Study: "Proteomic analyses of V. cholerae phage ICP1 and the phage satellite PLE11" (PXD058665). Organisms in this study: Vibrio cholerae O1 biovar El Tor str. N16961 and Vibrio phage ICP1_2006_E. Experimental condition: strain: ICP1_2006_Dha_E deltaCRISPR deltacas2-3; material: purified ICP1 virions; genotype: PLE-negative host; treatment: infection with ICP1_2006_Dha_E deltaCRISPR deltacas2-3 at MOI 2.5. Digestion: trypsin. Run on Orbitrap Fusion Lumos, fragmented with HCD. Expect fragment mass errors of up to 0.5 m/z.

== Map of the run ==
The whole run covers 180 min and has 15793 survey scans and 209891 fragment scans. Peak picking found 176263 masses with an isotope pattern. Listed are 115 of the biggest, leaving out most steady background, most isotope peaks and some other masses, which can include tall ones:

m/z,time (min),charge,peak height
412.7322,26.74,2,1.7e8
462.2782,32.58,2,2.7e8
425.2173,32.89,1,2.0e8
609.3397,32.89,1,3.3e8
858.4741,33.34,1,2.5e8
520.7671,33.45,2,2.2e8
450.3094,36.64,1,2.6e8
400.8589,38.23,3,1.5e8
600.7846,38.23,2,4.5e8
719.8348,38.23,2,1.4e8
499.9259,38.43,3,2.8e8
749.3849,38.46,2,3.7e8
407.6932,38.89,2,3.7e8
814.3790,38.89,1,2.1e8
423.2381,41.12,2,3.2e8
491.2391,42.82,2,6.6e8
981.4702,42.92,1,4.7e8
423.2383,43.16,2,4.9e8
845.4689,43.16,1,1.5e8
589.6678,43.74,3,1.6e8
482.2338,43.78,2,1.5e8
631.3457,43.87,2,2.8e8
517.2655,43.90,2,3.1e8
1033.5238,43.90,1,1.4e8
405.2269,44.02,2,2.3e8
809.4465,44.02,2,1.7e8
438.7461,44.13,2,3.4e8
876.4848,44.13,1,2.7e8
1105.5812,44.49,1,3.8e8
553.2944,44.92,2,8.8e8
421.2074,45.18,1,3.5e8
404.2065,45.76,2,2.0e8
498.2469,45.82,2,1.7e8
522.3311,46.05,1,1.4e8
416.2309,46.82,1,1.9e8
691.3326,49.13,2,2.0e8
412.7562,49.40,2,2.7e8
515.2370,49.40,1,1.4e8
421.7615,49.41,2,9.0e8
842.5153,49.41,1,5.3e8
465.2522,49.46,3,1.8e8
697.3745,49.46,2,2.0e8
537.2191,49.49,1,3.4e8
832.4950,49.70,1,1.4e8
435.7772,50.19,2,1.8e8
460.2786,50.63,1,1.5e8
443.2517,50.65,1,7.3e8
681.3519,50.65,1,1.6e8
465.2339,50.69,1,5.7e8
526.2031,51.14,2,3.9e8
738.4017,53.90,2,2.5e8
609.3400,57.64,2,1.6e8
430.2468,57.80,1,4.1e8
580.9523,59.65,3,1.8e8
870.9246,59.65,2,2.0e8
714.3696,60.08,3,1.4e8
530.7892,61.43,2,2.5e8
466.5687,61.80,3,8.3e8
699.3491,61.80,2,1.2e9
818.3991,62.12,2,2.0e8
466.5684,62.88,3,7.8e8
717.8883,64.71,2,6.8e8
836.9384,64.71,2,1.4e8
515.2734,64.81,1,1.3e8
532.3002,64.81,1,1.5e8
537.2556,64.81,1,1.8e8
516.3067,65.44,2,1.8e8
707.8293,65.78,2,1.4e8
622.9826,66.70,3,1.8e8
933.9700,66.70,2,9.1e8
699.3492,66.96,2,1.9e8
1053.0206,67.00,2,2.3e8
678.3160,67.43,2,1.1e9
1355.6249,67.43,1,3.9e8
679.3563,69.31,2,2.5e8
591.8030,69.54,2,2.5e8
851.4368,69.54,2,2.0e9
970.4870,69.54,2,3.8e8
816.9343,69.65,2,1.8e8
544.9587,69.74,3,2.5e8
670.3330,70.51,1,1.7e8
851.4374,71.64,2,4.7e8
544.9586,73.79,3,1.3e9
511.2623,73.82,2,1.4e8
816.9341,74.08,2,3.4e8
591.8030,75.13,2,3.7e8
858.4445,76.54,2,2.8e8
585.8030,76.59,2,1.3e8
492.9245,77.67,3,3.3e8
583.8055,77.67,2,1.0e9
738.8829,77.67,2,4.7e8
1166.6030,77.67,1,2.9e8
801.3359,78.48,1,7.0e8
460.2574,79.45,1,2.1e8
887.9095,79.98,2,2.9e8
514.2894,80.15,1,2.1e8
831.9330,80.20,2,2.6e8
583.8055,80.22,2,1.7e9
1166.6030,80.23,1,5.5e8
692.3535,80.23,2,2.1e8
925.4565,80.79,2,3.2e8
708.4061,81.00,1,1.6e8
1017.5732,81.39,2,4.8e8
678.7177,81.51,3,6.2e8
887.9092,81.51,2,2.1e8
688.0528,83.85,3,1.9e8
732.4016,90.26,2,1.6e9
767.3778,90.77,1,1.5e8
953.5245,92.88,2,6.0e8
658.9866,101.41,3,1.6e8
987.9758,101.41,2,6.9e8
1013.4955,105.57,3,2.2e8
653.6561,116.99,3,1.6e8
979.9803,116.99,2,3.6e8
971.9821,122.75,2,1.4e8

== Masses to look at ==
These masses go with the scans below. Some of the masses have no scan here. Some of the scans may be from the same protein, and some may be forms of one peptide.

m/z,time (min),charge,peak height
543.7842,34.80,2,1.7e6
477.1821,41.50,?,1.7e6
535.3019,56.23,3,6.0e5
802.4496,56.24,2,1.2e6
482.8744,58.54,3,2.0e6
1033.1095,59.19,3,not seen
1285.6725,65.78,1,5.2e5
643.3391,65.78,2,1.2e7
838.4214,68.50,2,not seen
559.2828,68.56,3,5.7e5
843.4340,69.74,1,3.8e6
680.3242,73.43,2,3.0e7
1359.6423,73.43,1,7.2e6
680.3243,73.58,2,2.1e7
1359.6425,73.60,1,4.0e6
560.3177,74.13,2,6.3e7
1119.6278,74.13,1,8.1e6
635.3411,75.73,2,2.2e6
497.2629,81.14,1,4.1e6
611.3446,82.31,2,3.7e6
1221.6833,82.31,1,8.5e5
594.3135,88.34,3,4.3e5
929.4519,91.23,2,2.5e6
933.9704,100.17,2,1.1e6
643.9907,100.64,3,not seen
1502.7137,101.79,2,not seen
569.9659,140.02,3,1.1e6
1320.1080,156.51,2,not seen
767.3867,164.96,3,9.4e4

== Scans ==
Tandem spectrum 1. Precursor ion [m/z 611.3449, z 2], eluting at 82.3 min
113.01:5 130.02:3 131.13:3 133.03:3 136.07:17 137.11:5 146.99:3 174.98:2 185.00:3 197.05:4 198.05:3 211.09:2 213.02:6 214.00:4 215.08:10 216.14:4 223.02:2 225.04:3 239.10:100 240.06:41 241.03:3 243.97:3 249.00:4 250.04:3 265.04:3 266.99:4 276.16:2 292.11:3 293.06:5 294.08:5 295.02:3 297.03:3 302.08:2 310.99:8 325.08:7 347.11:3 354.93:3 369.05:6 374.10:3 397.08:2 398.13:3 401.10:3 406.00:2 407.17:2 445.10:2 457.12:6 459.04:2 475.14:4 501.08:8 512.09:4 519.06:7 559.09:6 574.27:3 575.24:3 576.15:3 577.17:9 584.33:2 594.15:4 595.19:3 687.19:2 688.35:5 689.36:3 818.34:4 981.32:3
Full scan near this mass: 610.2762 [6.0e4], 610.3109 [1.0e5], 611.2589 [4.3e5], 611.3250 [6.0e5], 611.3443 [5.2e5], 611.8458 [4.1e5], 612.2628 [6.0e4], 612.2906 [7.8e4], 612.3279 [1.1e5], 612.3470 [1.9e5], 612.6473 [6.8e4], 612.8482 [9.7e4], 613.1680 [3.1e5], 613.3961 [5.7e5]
Shortlist:
- ELYELVQSIK - probable
Protein: Uncharacterized protein ORF72 (ORF72, F1D194, Vibrio phage ICP1)
What each peak is: {"immonium Y": 136.07, "a2": 215.08, "b2-H2O": 225.04, "y5": 574.27, "y1": 146.99, "y3": 347.11}

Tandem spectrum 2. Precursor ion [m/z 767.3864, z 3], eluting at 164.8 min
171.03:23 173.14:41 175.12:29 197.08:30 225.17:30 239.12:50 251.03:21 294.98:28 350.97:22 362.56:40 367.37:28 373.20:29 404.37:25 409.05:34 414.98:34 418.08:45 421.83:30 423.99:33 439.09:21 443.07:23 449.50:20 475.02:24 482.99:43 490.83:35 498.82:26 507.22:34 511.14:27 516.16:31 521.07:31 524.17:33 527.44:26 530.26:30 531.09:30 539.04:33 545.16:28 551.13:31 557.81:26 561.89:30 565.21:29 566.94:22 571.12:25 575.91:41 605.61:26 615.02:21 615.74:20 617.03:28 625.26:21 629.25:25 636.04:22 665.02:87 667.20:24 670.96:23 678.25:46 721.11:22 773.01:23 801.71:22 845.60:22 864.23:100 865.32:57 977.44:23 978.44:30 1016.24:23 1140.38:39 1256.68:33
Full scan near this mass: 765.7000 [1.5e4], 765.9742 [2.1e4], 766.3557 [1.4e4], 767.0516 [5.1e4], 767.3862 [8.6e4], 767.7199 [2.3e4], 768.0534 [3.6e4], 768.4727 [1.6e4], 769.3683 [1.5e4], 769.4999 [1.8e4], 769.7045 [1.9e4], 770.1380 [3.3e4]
Shortlist:
- SIDGSEGVWLDYLGEIFGVSR with an M+1 precursor - probable
Protein: Uncharacterized protein ORF72 (ORF72, F1D194, Vibrio phage ICP1)
What each peak is: {"y8": 864.23, "y8 M+1": 865.32, "y6": 678.25, "y4": 418.08, "a2": 173.14, "y10": 1140.38, "y1": 175.12, "b4 or b8 2+": 373.20, "y5": 565.21, "y7 2+": 404.37, "y9": 977.44}

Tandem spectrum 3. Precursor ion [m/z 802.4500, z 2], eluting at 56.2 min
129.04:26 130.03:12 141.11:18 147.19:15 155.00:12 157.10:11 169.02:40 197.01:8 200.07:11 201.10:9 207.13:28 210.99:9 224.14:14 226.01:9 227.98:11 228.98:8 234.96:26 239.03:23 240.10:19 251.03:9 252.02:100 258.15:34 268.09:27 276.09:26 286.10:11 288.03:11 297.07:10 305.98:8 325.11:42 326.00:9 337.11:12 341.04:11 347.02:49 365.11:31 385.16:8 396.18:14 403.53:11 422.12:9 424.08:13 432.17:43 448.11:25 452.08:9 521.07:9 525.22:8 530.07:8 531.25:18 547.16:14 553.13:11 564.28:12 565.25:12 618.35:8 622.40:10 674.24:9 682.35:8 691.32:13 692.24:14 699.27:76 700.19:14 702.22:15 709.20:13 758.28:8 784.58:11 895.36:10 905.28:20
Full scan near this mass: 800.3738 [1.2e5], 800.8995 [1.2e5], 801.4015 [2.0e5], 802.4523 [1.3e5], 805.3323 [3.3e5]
Shortlist:
- HNLTVGSPVPAVGVEK - secure
Protein: Protein YtfJ (VC_2550, Q9KP29, Vibrio cholerae)
What each peak is: {"b2": 252.02, "y7": 699.27, "b3-H2O": 347.02, "y4": 432.17, "b3": 365.11, "b2-NH3": 234.96, "y1-H2O": 129.04, "y2": 276.09, "b4-H2O or y9 2+": 448.11, "y5": 531.25, "y1": 147.19, "y7 M+1": 700.19, "b7-NH3": 692.24, "b5-H2O": 547.16, "b7": 709.20, "b7-H2O": 691.32, "a3": 337.11, "b5": 565.25, "b6": 622.40, "y9": 895.36, "y7-NH3": 682.35}

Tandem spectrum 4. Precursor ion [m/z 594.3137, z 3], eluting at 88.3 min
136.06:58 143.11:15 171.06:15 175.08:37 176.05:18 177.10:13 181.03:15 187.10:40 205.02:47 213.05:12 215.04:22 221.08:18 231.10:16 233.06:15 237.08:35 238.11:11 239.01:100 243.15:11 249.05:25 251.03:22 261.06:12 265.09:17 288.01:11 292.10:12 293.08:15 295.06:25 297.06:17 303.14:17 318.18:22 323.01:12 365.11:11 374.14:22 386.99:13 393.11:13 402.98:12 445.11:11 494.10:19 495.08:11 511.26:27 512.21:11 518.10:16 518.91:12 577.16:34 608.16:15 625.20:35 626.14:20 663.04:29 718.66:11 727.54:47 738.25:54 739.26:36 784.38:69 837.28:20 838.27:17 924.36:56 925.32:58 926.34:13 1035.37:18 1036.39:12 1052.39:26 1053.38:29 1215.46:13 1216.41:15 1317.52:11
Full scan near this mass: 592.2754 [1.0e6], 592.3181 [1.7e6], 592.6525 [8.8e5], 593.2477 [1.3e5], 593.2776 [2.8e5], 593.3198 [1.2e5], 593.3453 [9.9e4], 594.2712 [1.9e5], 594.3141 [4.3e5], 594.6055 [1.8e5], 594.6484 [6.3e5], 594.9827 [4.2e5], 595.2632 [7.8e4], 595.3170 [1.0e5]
Shortlist:
- FGLFTYQSVLNHAQR - secure
Protein: Uncharacterized protein ORF54 (ORF54, F1D176, Vibrio phage ICP1)
What each peak is: {"immonium Y": 136.06, "y8": 924.36, "y6": 738.25, "b2": 205.02, "y1": 175.08, "y5": 625.20, "y4": 511.26, "y9": 1052.39, "y3": 374.14, "b3": 318.18, "y7": 837.28, "y4-NH3": 494.10, "y2": 303.14, "y10 2+ or y5-NH3": 608.16, "y10": 1215.46, "y4 M+1": 512.21}

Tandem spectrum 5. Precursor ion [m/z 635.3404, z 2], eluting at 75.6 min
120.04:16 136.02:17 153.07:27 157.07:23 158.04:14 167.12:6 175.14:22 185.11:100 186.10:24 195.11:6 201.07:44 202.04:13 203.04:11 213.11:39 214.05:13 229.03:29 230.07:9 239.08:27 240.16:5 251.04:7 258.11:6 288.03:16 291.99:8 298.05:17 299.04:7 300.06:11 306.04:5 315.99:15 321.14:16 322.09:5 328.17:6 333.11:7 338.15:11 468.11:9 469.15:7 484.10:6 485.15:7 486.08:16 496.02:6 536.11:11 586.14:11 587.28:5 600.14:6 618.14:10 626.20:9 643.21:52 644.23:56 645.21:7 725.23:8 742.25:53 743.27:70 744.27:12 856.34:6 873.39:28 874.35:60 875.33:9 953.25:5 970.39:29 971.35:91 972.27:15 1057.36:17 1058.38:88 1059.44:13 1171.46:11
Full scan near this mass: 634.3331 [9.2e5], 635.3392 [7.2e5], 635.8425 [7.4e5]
Shortlist:
- VLSPMVGTFYR - secure
Protein: Biotin carboxyl carrier protein of acetyl-CoA carboxylase (VC_0296, Q9KV61, Vibrio cholerae)
What each peak is: {"a2": 185.11, "y6": 742.25, "y5": 643.21, "b2": 213.11, "y8": 970.39, "y7": 873.39, "y1-H2O": 157.07, "y1": 175.14, "immonium Y": 136.02, "y9": 1057.36, "y2-NH3": 321.14, "immonium F": 120.04, "b3": 300.06, "y4": 586.14, "y2": 338.15, "y3-NH3": 468.11, "y6-NH3": 725.23, "y3": 485.15, "b2-H2O": 195.11, "y7-NH3": 856.34, "y4 M+1": 587.28}

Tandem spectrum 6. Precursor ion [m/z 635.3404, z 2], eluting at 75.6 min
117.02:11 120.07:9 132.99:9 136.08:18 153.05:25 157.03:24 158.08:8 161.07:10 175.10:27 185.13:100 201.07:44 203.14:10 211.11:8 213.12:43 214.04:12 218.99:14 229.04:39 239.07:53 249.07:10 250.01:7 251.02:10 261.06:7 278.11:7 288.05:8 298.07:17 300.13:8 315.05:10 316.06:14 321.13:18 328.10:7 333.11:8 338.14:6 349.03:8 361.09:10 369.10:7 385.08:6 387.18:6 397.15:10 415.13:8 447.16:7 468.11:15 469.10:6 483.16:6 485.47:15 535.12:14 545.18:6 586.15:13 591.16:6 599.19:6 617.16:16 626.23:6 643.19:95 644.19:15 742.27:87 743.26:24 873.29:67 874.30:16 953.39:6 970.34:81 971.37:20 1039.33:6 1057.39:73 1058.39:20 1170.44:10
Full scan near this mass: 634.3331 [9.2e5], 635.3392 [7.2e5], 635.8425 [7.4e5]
The same precursor as scan 5 and at about the same time. Recurring here: that scan's y1, y2, y4, y5, y6, y7, y8 and y9.
Shortlist:
- VLSPMVGTFYR - secure
Protein: Biotin carboxyl carrier protein of acetyl-CoA carboxylase (VC_0296, Q9KV61, Vibrio cholerae)
What each peak is: {"a2": 185.13, "y5": 643.19, "y6": 742.27, "y8": 970.34, "y9": 1057.39, "y7": 873.29, "b2": 213.12, "y1": 175.10, "y6 M+1": 743.26, "y1-H2O": 157.03, "y9 M+1": 1058.39, "y8 M+1": 971.37, "y2-NH3": 321.13, "immonium Y": 136.08, "y7 M+1": 874.30, "y3-NH3": 468.11, "y5 M+1": 644.19, "y4": 586.15, "b4": 397.15, "y10": 1170.44, "immonium F": 120.07, "b3": 300.13, "a4": 369.10, "a6": 599.19, "y8-NH3": 953.39, "y9-H2O": 1039.33, "y3-NH3 M+1": 469.10, "y2": 338.14}

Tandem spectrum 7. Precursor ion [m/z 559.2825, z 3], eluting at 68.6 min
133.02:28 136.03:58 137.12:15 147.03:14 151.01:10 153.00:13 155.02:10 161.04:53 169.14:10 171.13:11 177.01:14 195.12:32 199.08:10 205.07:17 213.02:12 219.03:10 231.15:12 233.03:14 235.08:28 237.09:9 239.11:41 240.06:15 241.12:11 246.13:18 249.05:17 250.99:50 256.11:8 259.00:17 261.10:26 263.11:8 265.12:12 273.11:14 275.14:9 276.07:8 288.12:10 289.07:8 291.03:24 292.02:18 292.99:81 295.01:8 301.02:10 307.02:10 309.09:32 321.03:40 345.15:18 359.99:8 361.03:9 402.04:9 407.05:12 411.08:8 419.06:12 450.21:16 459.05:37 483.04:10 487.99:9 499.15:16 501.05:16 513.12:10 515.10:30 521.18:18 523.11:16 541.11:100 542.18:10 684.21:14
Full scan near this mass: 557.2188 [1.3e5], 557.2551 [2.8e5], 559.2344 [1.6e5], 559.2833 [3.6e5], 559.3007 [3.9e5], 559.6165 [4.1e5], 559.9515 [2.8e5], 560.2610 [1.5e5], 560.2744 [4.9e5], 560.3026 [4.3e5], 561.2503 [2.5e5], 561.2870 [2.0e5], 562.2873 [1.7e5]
Shortlist:
- VYEKDDELYAGFVK - secure
Protein: Uncharacterized protein ORF194 (ORF194, F1D1L8, Vibrio phage ICP1)
What each peak is: {"immonium Y": 136.03, "a2": 235.08, "y5 or y9 2+": 521.18, "y2": 246.13, "y4": 450.21, "y6": 684.21, "y1": 147.03, "b2": 263.11}

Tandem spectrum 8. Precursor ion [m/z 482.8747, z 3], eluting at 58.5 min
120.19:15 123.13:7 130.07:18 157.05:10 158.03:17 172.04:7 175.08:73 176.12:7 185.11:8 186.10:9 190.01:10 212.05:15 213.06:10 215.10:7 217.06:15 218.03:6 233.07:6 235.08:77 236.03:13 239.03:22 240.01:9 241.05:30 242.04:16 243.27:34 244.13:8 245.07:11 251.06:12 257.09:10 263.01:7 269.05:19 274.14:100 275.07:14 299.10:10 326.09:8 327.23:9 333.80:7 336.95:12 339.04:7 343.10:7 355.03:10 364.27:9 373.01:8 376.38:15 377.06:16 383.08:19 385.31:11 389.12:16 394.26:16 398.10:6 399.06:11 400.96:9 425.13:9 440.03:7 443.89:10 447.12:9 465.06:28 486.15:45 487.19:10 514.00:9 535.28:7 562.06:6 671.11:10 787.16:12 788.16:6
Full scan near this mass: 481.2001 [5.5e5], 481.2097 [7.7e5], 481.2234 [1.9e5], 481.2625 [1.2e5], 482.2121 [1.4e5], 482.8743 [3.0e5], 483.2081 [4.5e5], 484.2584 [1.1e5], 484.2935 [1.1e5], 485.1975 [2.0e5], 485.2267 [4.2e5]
Shortlist: no confident match

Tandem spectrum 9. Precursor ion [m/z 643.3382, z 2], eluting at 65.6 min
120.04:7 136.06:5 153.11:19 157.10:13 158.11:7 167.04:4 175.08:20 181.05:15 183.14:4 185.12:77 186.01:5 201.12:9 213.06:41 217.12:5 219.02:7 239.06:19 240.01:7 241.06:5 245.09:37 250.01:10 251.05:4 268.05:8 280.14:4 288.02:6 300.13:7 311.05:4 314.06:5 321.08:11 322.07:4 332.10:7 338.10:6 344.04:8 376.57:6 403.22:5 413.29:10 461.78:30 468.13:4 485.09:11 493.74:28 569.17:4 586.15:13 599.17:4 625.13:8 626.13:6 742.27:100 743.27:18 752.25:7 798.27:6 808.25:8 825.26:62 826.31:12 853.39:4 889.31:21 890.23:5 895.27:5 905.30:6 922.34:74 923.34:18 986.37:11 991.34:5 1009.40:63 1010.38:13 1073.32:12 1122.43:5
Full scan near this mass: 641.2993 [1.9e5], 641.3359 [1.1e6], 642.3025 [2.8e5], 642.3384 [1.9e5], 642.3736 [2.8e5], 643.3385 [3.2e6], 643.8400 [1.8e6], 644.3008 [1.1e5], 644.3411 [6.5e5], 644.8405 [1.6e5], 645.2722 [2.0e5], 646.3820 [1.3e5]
Relative to scan 5, the neutral mass is about 16.00 Da heavier. Recurring here: that scan's b2, b3, y1, y2, y3, y4 and y6. Moved by the same mass: that scan's y7 to 889.31, y8 to 986.37, y9 to 1073.32.
Shortlist:
- VLSPM[Oxidation]VGTFYR - secure
Protein: Biotin carboxyl carrier protein of acetyl-CoA carboxylase (VC_0296, Q9KV61, Vibrio cholerae)
What each peak is: {"y6": 742.27, "a2": 185.12, "b2": 213.06, "y8 2+": 493.74, "y7": 889.31, "y1": 175.08, "y6 M+1": 743.27, "y1-H2O": 157.10, "y4": 586.15, "y9": 1073.32, "y3": 485.09, "y2-NH3": 321.08, "y8": 986.37, "immonium F": 120.04, "b3": 300.13, "y2": 338.10, "y7 M+1": 890.23, "immonium Y": 136.06, "y3-NH3": 468.13, "y4-NH3": 569.17}

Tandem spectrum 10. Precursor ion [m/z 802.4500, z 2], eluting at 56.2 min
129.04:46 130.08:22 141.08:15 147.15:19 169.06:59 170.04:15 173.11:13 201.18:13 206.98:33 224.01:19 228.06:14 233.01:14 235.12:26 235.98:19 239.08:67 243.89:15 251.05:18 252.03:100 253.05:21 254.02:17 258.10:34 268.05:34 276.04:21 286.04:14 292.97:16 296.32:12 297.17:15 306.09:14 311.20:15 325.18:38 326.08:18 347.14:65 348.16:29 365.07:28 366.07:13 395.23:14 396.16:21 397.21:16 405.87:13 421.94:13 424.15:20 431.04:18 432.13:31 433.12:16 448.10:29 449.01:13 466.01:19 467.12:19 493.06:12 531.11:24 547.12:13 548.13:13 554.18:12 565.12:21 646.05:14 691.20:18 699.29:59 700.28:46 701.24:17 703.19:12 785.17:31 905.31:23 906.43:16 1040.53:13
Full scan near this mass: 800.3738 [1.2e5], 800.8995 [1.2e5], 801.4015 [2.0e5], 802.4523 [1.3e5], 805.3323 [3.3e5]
Same precursor as scan 3 and at about the same time. The peaks in common include scan 3's b2, b3, b5, y1, y2, y4, y5 and y7.
Shortlist:
- HNLTVGSPVPAVGVEK - secure
Protein: Protein YtfJ (VC_2550, Q9KP29, Vibrio cholerae)
What each peak is: {"b2": 252.03, "b3-H2O": 347.14, "y7": 699.29, "y1-H2O": 129.04, "y4": 432.13, "b4-H2O": 448.10, "b3": 365.07, "y5": 531.11, "b9": 905.31, "y2": 276.04, "b5": 565.12, "a2": 224.01, "b4": 466.01, "y1": 147.15, "b7-H2O": 691.20, "b9 M+1": 906.43, "b5-NH3": 548.13, "b5-H2O": 547.12}

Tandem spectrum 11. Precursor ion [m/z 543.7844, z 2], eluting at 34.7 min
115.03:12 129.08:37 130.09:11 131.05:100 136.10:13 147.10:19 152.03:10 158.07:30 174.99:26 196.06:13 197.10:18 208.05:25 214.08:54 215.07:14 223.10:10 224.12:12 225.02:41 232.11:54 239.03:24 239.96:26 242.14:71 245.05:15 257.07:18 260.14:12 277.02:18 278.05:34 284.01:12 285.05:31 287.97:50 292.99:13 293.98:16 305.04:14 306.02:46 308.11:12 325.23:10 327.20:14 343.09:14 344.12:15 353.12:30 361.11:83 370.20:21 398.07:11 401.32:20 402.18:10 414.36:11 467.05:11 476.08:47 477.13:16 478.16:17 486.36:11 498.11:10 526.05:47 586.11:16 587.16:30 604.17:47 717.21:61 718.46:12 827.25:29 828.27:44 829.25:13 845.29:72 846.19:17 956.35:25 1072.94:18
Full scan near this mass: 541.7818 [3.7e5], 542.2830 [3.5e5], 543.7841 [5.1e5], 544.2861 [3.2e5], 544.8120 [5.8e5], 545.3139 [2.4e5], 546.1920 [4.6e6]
Shortlist:
- LQQLQDEGR - secure
Protein: YCII-related domain-containing protein (VC_1702, Q9KRE0, Vibrio cholerae)
What each peak is: {"y3": 361.11, "y7": 845.29, "b2": 242.14, "y6": 717.21, "a2": 214.08, "y2": 232.11, "y4": 476.08, "y5": 604.17, "b2-NH3": 225.02, "b3-NH3": 353.12, "y1": 174.99, "y8-NH3": 956.35, "b3": 370.20, "y7 M+1": 846.19, "y4 M+1": 477.13, "y5-H2O": 586.11, "y3-H2O": 343.09, "b2-H2O": 224.12}

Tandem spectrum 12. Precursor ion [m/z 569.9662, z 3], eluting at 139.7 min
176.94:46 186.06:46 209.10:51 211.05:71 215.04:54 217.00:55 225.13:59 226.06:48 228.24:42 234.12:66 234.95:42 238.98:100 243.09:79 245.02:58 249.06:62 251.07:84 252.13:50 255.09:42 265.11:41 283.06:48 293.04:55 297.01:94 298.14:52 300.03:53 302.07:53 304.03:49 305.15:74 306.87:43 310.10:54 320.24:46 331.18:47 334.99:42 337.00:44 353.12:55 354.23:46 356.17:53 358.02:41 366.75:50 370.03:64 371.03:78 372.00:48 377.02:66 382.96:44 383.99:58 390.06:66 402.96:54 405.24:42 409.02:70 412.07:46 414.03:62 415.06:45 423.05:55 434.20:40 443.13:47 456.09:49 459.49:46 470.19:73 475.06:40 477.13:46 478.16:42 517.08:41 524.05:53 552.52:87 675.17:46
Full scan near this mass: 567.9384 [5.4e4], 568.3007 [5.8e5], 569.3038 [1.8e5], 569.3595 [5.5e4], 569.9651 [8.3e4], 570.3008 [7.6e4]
Shortlist: not identified

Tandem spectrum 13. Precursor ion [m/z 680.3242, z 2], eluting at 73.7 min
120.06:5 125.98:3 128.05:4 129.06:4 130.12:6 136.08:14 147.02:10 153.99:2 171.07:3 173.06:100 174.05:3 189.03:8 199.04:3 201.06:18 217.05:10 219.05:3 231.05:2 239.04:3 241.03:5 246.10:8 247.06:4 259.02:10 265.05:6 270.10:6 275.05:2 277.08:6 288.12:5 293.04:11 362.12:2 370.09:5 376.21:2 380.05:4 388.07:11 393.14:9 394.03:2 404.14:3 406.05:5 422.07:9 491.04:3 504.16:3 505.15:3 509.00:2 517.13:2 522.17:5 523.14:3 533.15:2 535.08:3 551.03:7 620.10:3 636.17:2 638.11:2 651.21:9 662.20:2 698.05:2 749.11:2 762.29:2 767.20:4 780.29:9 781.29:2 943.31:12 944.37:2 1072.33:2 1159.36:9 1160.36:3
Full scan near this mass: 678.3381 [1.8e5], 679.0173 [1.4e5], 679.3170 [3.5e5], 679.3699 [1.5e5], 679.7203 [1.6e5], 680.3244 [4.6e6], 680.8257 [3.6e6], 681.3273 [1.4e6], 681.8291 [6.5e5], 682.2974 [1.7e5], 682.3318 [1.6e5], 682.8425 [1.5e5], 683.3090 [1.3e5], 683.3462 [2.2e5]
Shortlist:
- SLSEYEEEFVK - secure
Protein: Uncharacterized protein ORF72 (ORF72, F1D194, Vibrio phage ICP1)
What each peak is: {"a2": 173.06, "b2": 201.06, "immonium Y": 136.08, "y7": 943.31, "y1": 147.02, "y5": 651.21, "y3": 393.14, "y6": 780.29, "y9": 1159.36, "y2": 246.10, "b3-H2O": 270.10, "y4": 522.17, "immonium F": 120.06, "b3": 288.12, "y4-H2O": 504.16, "y9 M+1": 1160.36, "y6-H2O": 762.29, "y8": 1072.33, "y7 M+1": 944.37, "y3 M+1": 394.03, "y6 M+1": 781.29}

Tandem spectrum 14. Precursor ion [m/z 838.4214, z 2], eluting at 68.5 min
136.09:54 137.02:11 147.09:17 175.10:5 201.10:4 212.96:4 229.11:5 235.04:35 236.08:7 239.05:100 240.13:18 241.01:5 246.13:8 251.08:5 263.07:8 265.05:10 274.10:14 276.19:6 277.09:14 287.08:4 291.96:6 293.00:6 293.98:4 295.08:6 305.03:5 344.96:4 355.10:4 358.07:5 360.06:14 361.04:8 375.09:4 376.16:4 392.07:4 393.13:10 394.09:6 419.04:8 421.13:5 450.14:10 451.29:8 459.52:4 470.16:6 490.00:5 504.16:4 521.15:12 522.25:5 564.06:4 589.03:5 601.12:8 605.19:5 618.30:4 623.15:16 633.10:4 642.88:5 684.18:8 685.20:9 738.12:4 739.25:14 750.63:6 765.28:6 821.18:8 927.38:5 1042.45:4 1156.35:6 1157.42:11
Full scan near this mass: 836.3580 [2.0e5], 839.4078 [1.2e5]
Same neutral mass as scan 7, at another charge and at about the same time. Shared peaks include that scan's b2, y1, y2, y4 and y6.
Shortlist:
- VYEKDDELYAGFVK - secure
Protein: Uncharacterized protein ORF194 (ORF194, F1D1L8, Vibrio phage ICP1)
What each peak is: {"immonium Y": 136.09, "a2": 235.04, "y1": 147.09, "y5": 521.15, "y4": 450.14, "y3": 393.13, "y2": 246.13, "b2": 263.07, "y6": 684.18, "y10": 1156.35, "y2-NH3": 229.11, "y5 M+1": 522.25, "b3": 392.07, "b5-NH3": 618.30, "y5-NH3": 504.16}

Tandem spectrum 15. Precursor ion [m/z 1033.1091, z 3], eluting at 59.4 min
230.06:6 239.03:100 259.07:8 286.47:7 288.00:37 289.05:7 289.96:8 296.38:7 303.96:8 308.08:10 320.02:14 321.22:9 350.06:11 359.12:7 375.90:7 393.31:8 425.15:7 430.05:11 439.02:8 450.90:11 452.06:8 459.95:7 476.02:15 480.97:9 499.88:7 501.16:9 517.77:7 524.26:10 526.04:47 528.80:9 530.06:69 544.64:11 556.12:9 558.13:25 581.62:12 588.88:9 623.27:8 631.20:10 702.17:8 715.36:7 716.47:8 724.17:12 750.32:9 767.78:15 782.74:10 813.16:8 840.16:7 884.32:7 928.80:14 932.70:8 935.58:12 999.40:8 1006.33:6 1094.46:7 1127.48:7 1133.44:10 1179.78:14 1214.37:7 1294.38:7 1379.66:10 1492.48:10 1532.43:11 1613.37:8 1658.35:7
Shortlist: no peptide assigned

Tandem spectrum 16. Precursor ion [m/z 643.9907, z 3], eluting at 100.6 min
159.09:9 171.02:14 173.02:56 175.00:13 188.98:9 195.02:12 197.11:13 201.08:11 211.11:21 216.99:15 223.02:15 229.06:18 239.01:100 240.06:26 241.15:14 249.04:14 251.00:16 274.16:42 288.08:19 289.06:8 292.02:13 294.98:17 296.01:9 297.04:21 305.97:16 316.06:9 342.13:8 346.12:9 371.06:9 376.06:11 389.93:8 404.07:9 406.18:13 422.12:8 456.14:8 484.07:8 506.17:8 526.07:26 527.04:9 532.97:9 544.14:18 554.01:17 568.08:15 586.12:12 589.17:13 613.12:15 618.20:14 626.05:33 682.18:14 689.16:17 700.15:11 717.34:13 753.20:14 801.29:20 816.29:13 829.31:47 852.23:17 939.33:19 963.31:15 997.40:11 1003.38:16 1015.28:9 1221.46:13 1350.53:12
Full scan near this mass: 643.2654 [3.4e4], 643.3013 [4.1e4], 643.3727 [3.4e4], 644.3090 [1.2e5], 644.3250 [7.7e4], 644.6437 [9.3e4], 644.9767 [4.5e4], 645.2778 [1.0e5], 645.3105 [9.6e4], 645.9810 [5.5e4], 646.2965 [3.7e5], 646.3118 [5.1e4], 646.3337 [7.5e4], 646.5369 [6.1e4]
Compared with scan 13, the neutral mass is about 570.32 Da heavier. Recurring here: scan 13's b2 and b3. Moved by the same mass: that scan's y1 to 717.34 (y6 here), y2 to 816.29 (y7 here), y5 to 1221.46 (y10 here), y6 to 1350.53 (y11 here).
Shortlist:
- SLSEYEEEFVKLSDVR - secure
Protein: Uncharacterized protein ORF72 (ORF72, F1D194, Vibrio phage ICP1)
What each peak is: {"y4 2+": 239.01, "a2": 173.02, "b14 2+": 829.31, "y2": 274.16, "b3": 288.08, "y1": 175.00, "y6": 717.34, "y7": 816.29, "y5": 589.17, "y10": 1221.46, "y3 2+": 195.02, "y11": 1350.53, "b2": 201.08, "y3-H2O": 371.06, "b8 2+": 484.07}

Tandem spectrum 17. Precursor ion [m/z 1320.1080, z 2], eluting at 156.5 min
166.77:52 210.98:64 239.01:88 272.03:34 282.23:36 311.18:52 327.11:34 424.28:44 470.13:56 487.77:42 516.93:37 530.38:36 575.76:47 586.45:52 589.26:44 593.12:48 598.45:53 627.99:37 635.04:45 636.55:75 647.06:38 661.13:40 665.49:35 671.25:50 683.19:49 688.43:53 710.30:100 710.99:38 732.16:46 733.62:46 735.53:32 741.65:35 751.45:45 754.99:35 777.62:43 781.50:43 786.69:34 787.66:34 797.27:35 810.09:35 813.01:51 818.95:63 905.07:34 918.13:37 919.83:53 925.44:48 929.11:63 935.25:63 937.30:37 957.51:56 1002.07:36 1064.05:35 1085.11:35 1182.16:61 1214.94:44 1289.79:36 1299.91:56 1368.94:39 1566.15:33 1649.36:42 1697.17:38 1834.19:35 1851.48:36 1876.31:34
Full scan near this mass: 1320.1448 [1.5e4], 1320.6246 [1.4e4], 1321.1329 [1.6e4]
Shortlist: unknown

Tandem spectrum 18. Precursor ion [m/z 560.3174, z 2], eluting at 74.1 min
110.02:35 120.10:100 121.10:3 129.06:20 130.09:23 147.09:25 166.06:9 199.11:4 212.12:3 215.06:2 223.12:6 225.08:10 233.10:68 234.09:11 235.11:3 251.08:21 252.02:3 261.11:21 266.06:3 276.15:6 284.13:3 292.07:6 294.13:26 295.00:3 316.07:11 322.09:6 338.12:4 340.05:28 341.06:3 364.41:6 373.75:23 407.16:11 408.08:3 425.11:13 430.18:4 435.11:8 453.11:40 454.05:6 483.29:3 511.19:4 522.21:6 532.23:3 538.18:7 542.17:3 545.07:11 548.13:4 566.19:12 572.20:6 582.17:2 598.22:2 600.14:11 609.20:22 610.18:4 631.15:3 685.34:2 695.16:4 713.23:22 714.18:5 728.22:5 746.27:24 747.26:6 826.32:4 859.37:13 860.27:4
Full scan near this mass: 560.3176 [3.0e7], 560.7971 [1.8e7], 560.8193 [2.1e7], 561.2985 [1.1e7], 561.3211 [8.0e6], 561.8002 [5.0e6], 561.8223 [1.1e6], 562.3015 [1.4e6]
Shortlist:
- FIIHSDIFK - secure
Protein: Uncharacterized protein ORF72 (ORF72, F1D194, Vibrio phage ICP1)
What each peak is: {"a2": 233.10, "immonium H": 110.02, "y2": 294.13, "y1": 147.09, "y6": 746.27, "y6 2+": 373.75, "y5": 609.20, "b6": 713.23, "b2": 261.11, "y1-H2O": 129.06, "y7": 859.37, "y3": 407.16, "y4": 522.21, "y6 M+1": 747.26, "y2-H2O": 276.15, "b6 M+1": 714.18, "y6-H2O": 728.22, "y5 M+1": 610.18, "b6-H2O": 695.16, "b4": 511.19, "y7 M+1": 860.27, "b7": 826.32, "y7 2+": 430.18, "y3 M+1": 408.08, "b5": 598.22}

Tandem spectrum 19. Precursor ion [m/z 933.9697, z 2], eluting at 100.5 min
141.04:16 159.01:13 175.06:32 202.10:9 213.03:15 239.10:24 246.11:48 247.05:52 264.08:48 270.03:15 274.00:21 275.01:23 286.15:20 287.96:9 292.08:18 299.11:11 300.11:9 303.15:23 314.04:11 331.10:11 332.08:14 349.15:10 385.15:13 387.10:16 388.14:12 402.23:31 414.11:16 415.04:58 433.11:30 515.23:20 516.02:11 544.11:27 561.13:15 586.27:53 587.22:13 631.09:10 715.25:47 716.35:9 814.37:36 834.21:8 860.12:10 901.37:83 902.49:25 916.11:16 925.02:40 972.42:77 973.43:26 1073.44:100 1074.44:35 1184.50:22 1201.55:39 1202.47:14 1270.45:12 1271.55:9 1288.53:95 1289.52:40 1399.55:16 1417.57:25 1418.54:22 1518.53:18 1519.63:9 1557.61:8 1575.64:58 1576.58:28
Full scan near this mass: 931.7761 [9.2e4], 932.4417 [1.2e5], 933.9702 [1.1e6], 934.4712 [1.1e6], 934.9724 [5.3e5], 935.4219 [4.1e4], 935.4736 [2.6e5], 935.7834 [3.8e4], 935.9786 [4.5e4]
Shortlist: none found

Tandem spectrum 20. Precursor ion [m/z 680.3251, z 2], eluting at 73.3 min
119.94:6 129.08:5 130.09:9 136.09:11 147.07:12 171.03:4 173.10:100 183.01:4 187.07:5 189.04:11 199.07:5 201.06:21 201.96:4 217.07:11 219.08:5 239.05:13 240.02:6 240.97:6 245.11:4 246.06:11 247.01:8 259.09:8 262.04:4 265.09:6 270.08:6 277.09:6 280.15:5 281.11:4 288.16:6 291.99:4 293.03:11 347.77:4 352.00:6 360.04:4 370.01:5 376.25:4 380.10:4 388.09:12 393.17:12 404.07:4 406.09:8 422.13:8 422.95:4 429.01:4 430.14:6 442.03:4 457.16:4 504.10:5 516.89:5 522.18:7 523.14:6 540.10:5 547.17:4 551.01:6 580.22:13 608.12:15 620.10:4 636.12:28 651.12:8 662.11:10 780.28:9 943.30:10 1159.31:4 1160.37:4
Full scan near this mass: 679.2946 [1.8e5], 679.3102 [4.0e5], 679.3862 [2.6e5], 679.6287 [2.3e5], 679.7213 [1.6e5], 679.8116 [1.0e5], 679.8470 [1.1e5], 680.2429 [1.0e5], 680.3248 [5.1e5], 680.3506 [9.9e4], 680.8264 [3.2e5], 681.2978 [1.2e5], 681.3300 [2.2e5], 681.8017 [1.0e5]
Same precursor as scan 13 and at about the same time. The peaks in common include that scan's b3, y1, y2, y3, y4, y5, y6 and y7.
Shortlist:
- SLSEYEEEFVK - secure
Protein: Uncharacterized protein ORF72 (ORF72, F1D194, Vibrio phage ICP1)
What each peak is: {"a2": 173.10, "b2": 201.06, "b5": 580.22, "y3": 393.17, "y1": 147.07, "y2": 246.06, "immonium Y": 136.09, "y7": 943.30, "y1-NH3": 130.09, "y6": 780.28, "y5": 651.12, "y4": 522.18, "b3": 288.16, "b3-H2O": 270.08, "immonium F": 119.94, "y1-H2O": 129.08, "y4-H2O": 504.10, "b2-H2O": 183.01}

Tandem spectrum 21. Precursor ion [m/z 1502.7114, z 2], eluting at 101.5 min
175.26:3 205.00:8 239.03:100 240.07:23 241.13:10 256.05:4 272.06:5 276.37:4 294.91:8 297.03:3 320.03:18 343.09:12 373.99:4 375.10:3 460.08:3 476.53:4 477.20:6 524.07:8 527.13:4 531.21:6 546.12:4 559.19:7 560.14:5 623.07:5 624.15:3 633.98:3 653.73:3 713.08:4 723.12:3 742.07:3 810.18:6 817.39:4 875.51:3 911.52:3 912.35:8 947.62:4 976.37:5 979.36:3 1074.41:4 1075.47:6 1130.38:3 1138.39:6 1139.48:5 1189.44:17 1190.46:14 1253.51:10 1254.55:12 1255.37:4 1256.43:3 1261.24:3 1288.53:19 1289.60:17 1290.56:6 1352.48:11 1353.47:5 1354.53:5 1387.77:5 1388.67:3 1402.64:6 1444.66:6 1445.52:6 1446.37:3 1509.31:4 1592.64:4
Shortlist: no peptide assigned

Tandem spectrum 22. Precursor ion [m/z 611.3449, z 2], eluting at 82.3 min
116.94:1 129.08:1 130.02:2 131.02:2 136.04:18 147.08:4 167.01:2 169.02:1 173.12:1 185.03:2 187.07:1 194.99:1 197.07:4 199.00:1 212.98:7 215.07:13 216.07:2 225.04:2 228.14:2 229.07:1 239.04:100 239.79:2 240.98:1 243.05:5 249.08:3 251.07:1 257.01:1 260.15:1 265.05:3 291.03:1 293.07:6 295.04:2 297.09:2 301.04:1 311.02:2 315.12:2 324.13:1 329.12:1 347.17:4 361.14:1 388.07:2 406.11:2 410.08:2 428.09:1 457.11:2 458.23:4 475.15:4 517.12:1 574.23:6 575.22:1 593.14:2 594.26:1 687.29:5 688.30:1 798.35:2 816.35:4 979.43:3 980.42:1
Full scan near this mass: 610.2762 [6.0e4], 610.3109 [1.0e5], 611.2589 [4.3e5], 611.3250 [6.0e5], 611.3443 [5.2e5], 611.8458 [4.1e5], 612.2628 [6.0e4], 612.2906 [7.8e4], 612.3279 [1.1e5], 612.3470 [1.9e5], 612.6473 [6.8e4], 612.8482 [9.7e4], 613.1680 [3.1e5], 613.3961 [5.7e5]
Same precursor as scan 1 and at about the same time. Shared peaks include that scan's y1, y3 and y5.
Shortlist:
- ELYELVQSIK - secure
Protein: Uncharacterized protein ORF72 (ORF72, F1D194, Vibrio phage ICP1)
What each peak is: {"immonium Y": 136.04, "a2": 215.07, "y5": 574.23, "y6": 687.29, "y3": 347.17, "y1": 147.08, "y7": 816.35, "y4-NH3": 458.23, "y4": 475.15, "y8": 979.43, "b3": 406.11, "y7-H2O": 798.35, "y8 M+1": 980.42, "y5 M+1": 575.22, "y6 M+1": 688.30}

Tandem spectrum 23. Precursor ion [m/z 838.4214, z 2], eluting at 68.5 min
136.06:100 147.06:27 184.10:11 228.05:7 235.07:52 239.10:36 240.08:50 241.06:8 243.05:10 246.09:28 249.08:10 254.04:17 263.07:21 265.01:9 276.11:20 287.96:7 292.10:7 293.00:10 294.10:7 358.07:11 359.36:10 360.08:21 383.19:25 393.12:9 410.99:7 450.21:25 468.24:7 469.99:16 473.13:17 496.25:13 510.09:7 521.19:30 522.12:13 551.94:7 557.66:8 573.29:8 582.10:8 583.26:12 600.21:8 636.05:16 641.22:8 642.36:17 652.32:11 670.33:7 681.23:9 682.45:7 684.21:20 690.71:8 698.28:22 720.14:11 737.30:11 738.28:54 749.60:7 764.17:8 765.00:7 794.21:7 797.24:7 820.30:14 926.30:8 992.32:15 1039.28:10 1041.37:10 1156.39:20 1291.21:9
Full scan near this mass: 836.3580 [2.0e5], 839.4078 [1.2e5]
Same precursor as scan 14 and at about the same time. Shared peaks include scan 14's b2, y1, y2, y3, y4, y5, y6 and y10.
Shortlist:
- VYEKDDELYAGFVK - secure
Protein: Uncharacterized protein ORF194 (ORF194, F1D1L8, Vibrio phage ICP1)
What each peak is: {"immonium Y": 136.06, "a2": 235.07, "y5": 521.19, "y2": 246.09, "y1": 147.06, "y4": 450.21, "y12-H2O 2+": 698.28, "b2": 263.07, "y10": 1156.39, "y6": 684.21, "b11 2+": 642.36, "b8": 992.32, "y5 M+1": 522.12, "y9": 1041.37, "y3": 393.12, "y8": 926.30, "y2-H2O": 228.05, "y7": 797.24}

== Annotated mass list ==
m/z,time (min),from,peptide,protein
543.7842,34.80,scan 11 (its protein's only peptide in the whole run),LQQLQDEGR,YCII-related domain-containing protein (Q9KRE0) (rests on one peptide)
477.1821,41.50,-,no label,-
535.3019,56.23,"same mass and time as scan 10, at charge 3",HNLTVGSPVPAVGVEK,Protein YtfJ (Q9KP29)
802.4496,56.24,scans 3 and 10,HNLTVGSPVPAVGVEK,Protein YtfJ (Q9KP29)
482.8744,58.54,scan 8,no label,-
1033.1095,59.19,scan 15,no label,-
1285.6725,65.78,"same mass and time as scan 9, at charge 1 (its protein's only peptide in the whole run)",VLSPM[Oxidation]VGTFYR,Biotin carboxyl carrier protein of acetyl-CoA carboxylase (Q9KV61) (rests on one peptide)
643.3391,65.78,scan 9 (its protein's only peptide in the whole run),VLSPM[Oxidation]VGTFYR,Biotin carboxyl carrier protein of acetyl-CoA carboxylase (Q9KV61) (rests on one peptide)
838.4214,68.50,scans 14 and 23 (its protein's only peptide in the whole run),VYEKDDELYAGFVK,ORF194 (rests on one peptide)
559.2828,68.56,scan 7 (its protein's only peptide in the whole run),VYEKDDELYAGFVK,ORF194 (rests on one peptide)
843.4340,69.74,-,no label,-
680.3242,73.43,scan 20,SLSEYEEEFVK,ORF72
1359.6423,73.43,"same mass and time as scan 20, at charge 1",SLSEYEEEFVK,ORF72
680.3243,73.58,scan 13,SLSEYEEEFVK,ORF72
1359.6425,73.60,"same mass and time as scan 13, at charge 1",SLSEYEEEFVK,ORF72
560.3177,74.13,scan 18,FIIHSDIFK,ORF72
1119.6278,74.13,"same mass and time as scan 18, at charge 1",FIIHSDIFK,ORF72
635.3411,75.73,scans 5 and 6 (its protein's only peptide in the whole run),VLSPMVGTFYR,Biotin carboxyl carrier protein of acetyl-CoA carboxylase (Q9KV61) (rests on one peptide)
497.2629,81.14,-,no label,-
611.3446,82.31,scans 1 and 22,ELYELVQSIK,ORF72
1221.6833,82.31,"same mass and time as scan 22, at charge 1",ELYELVQSIK,ORF72
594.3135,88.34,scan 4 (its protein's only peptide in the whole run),FGLFTYQSVLNHAQR,ORF54 (rests on one peptide)
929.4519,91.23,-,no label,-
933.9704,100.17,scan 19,no label,-
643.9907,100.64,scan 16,SLSEYEEEFVKLSDVR,ORF72
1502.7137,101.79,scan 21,no label,-
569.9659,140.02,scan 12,no label,-
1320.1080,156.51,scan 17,no label,-
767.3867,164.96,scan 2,SIDGSEGVWLDYLGEIFGVSR with an M+1 precursor,ORF72

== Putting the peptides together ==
- Scans 1, 2, 13, 16, 18, 20 and 22: 5 peptides of Uncharacterized protein ORF72 (ORF72, F1D194, Vibrio phage ICP1). These scans cover residues 11-47, 111-120 and 126-134 of its 261 residues.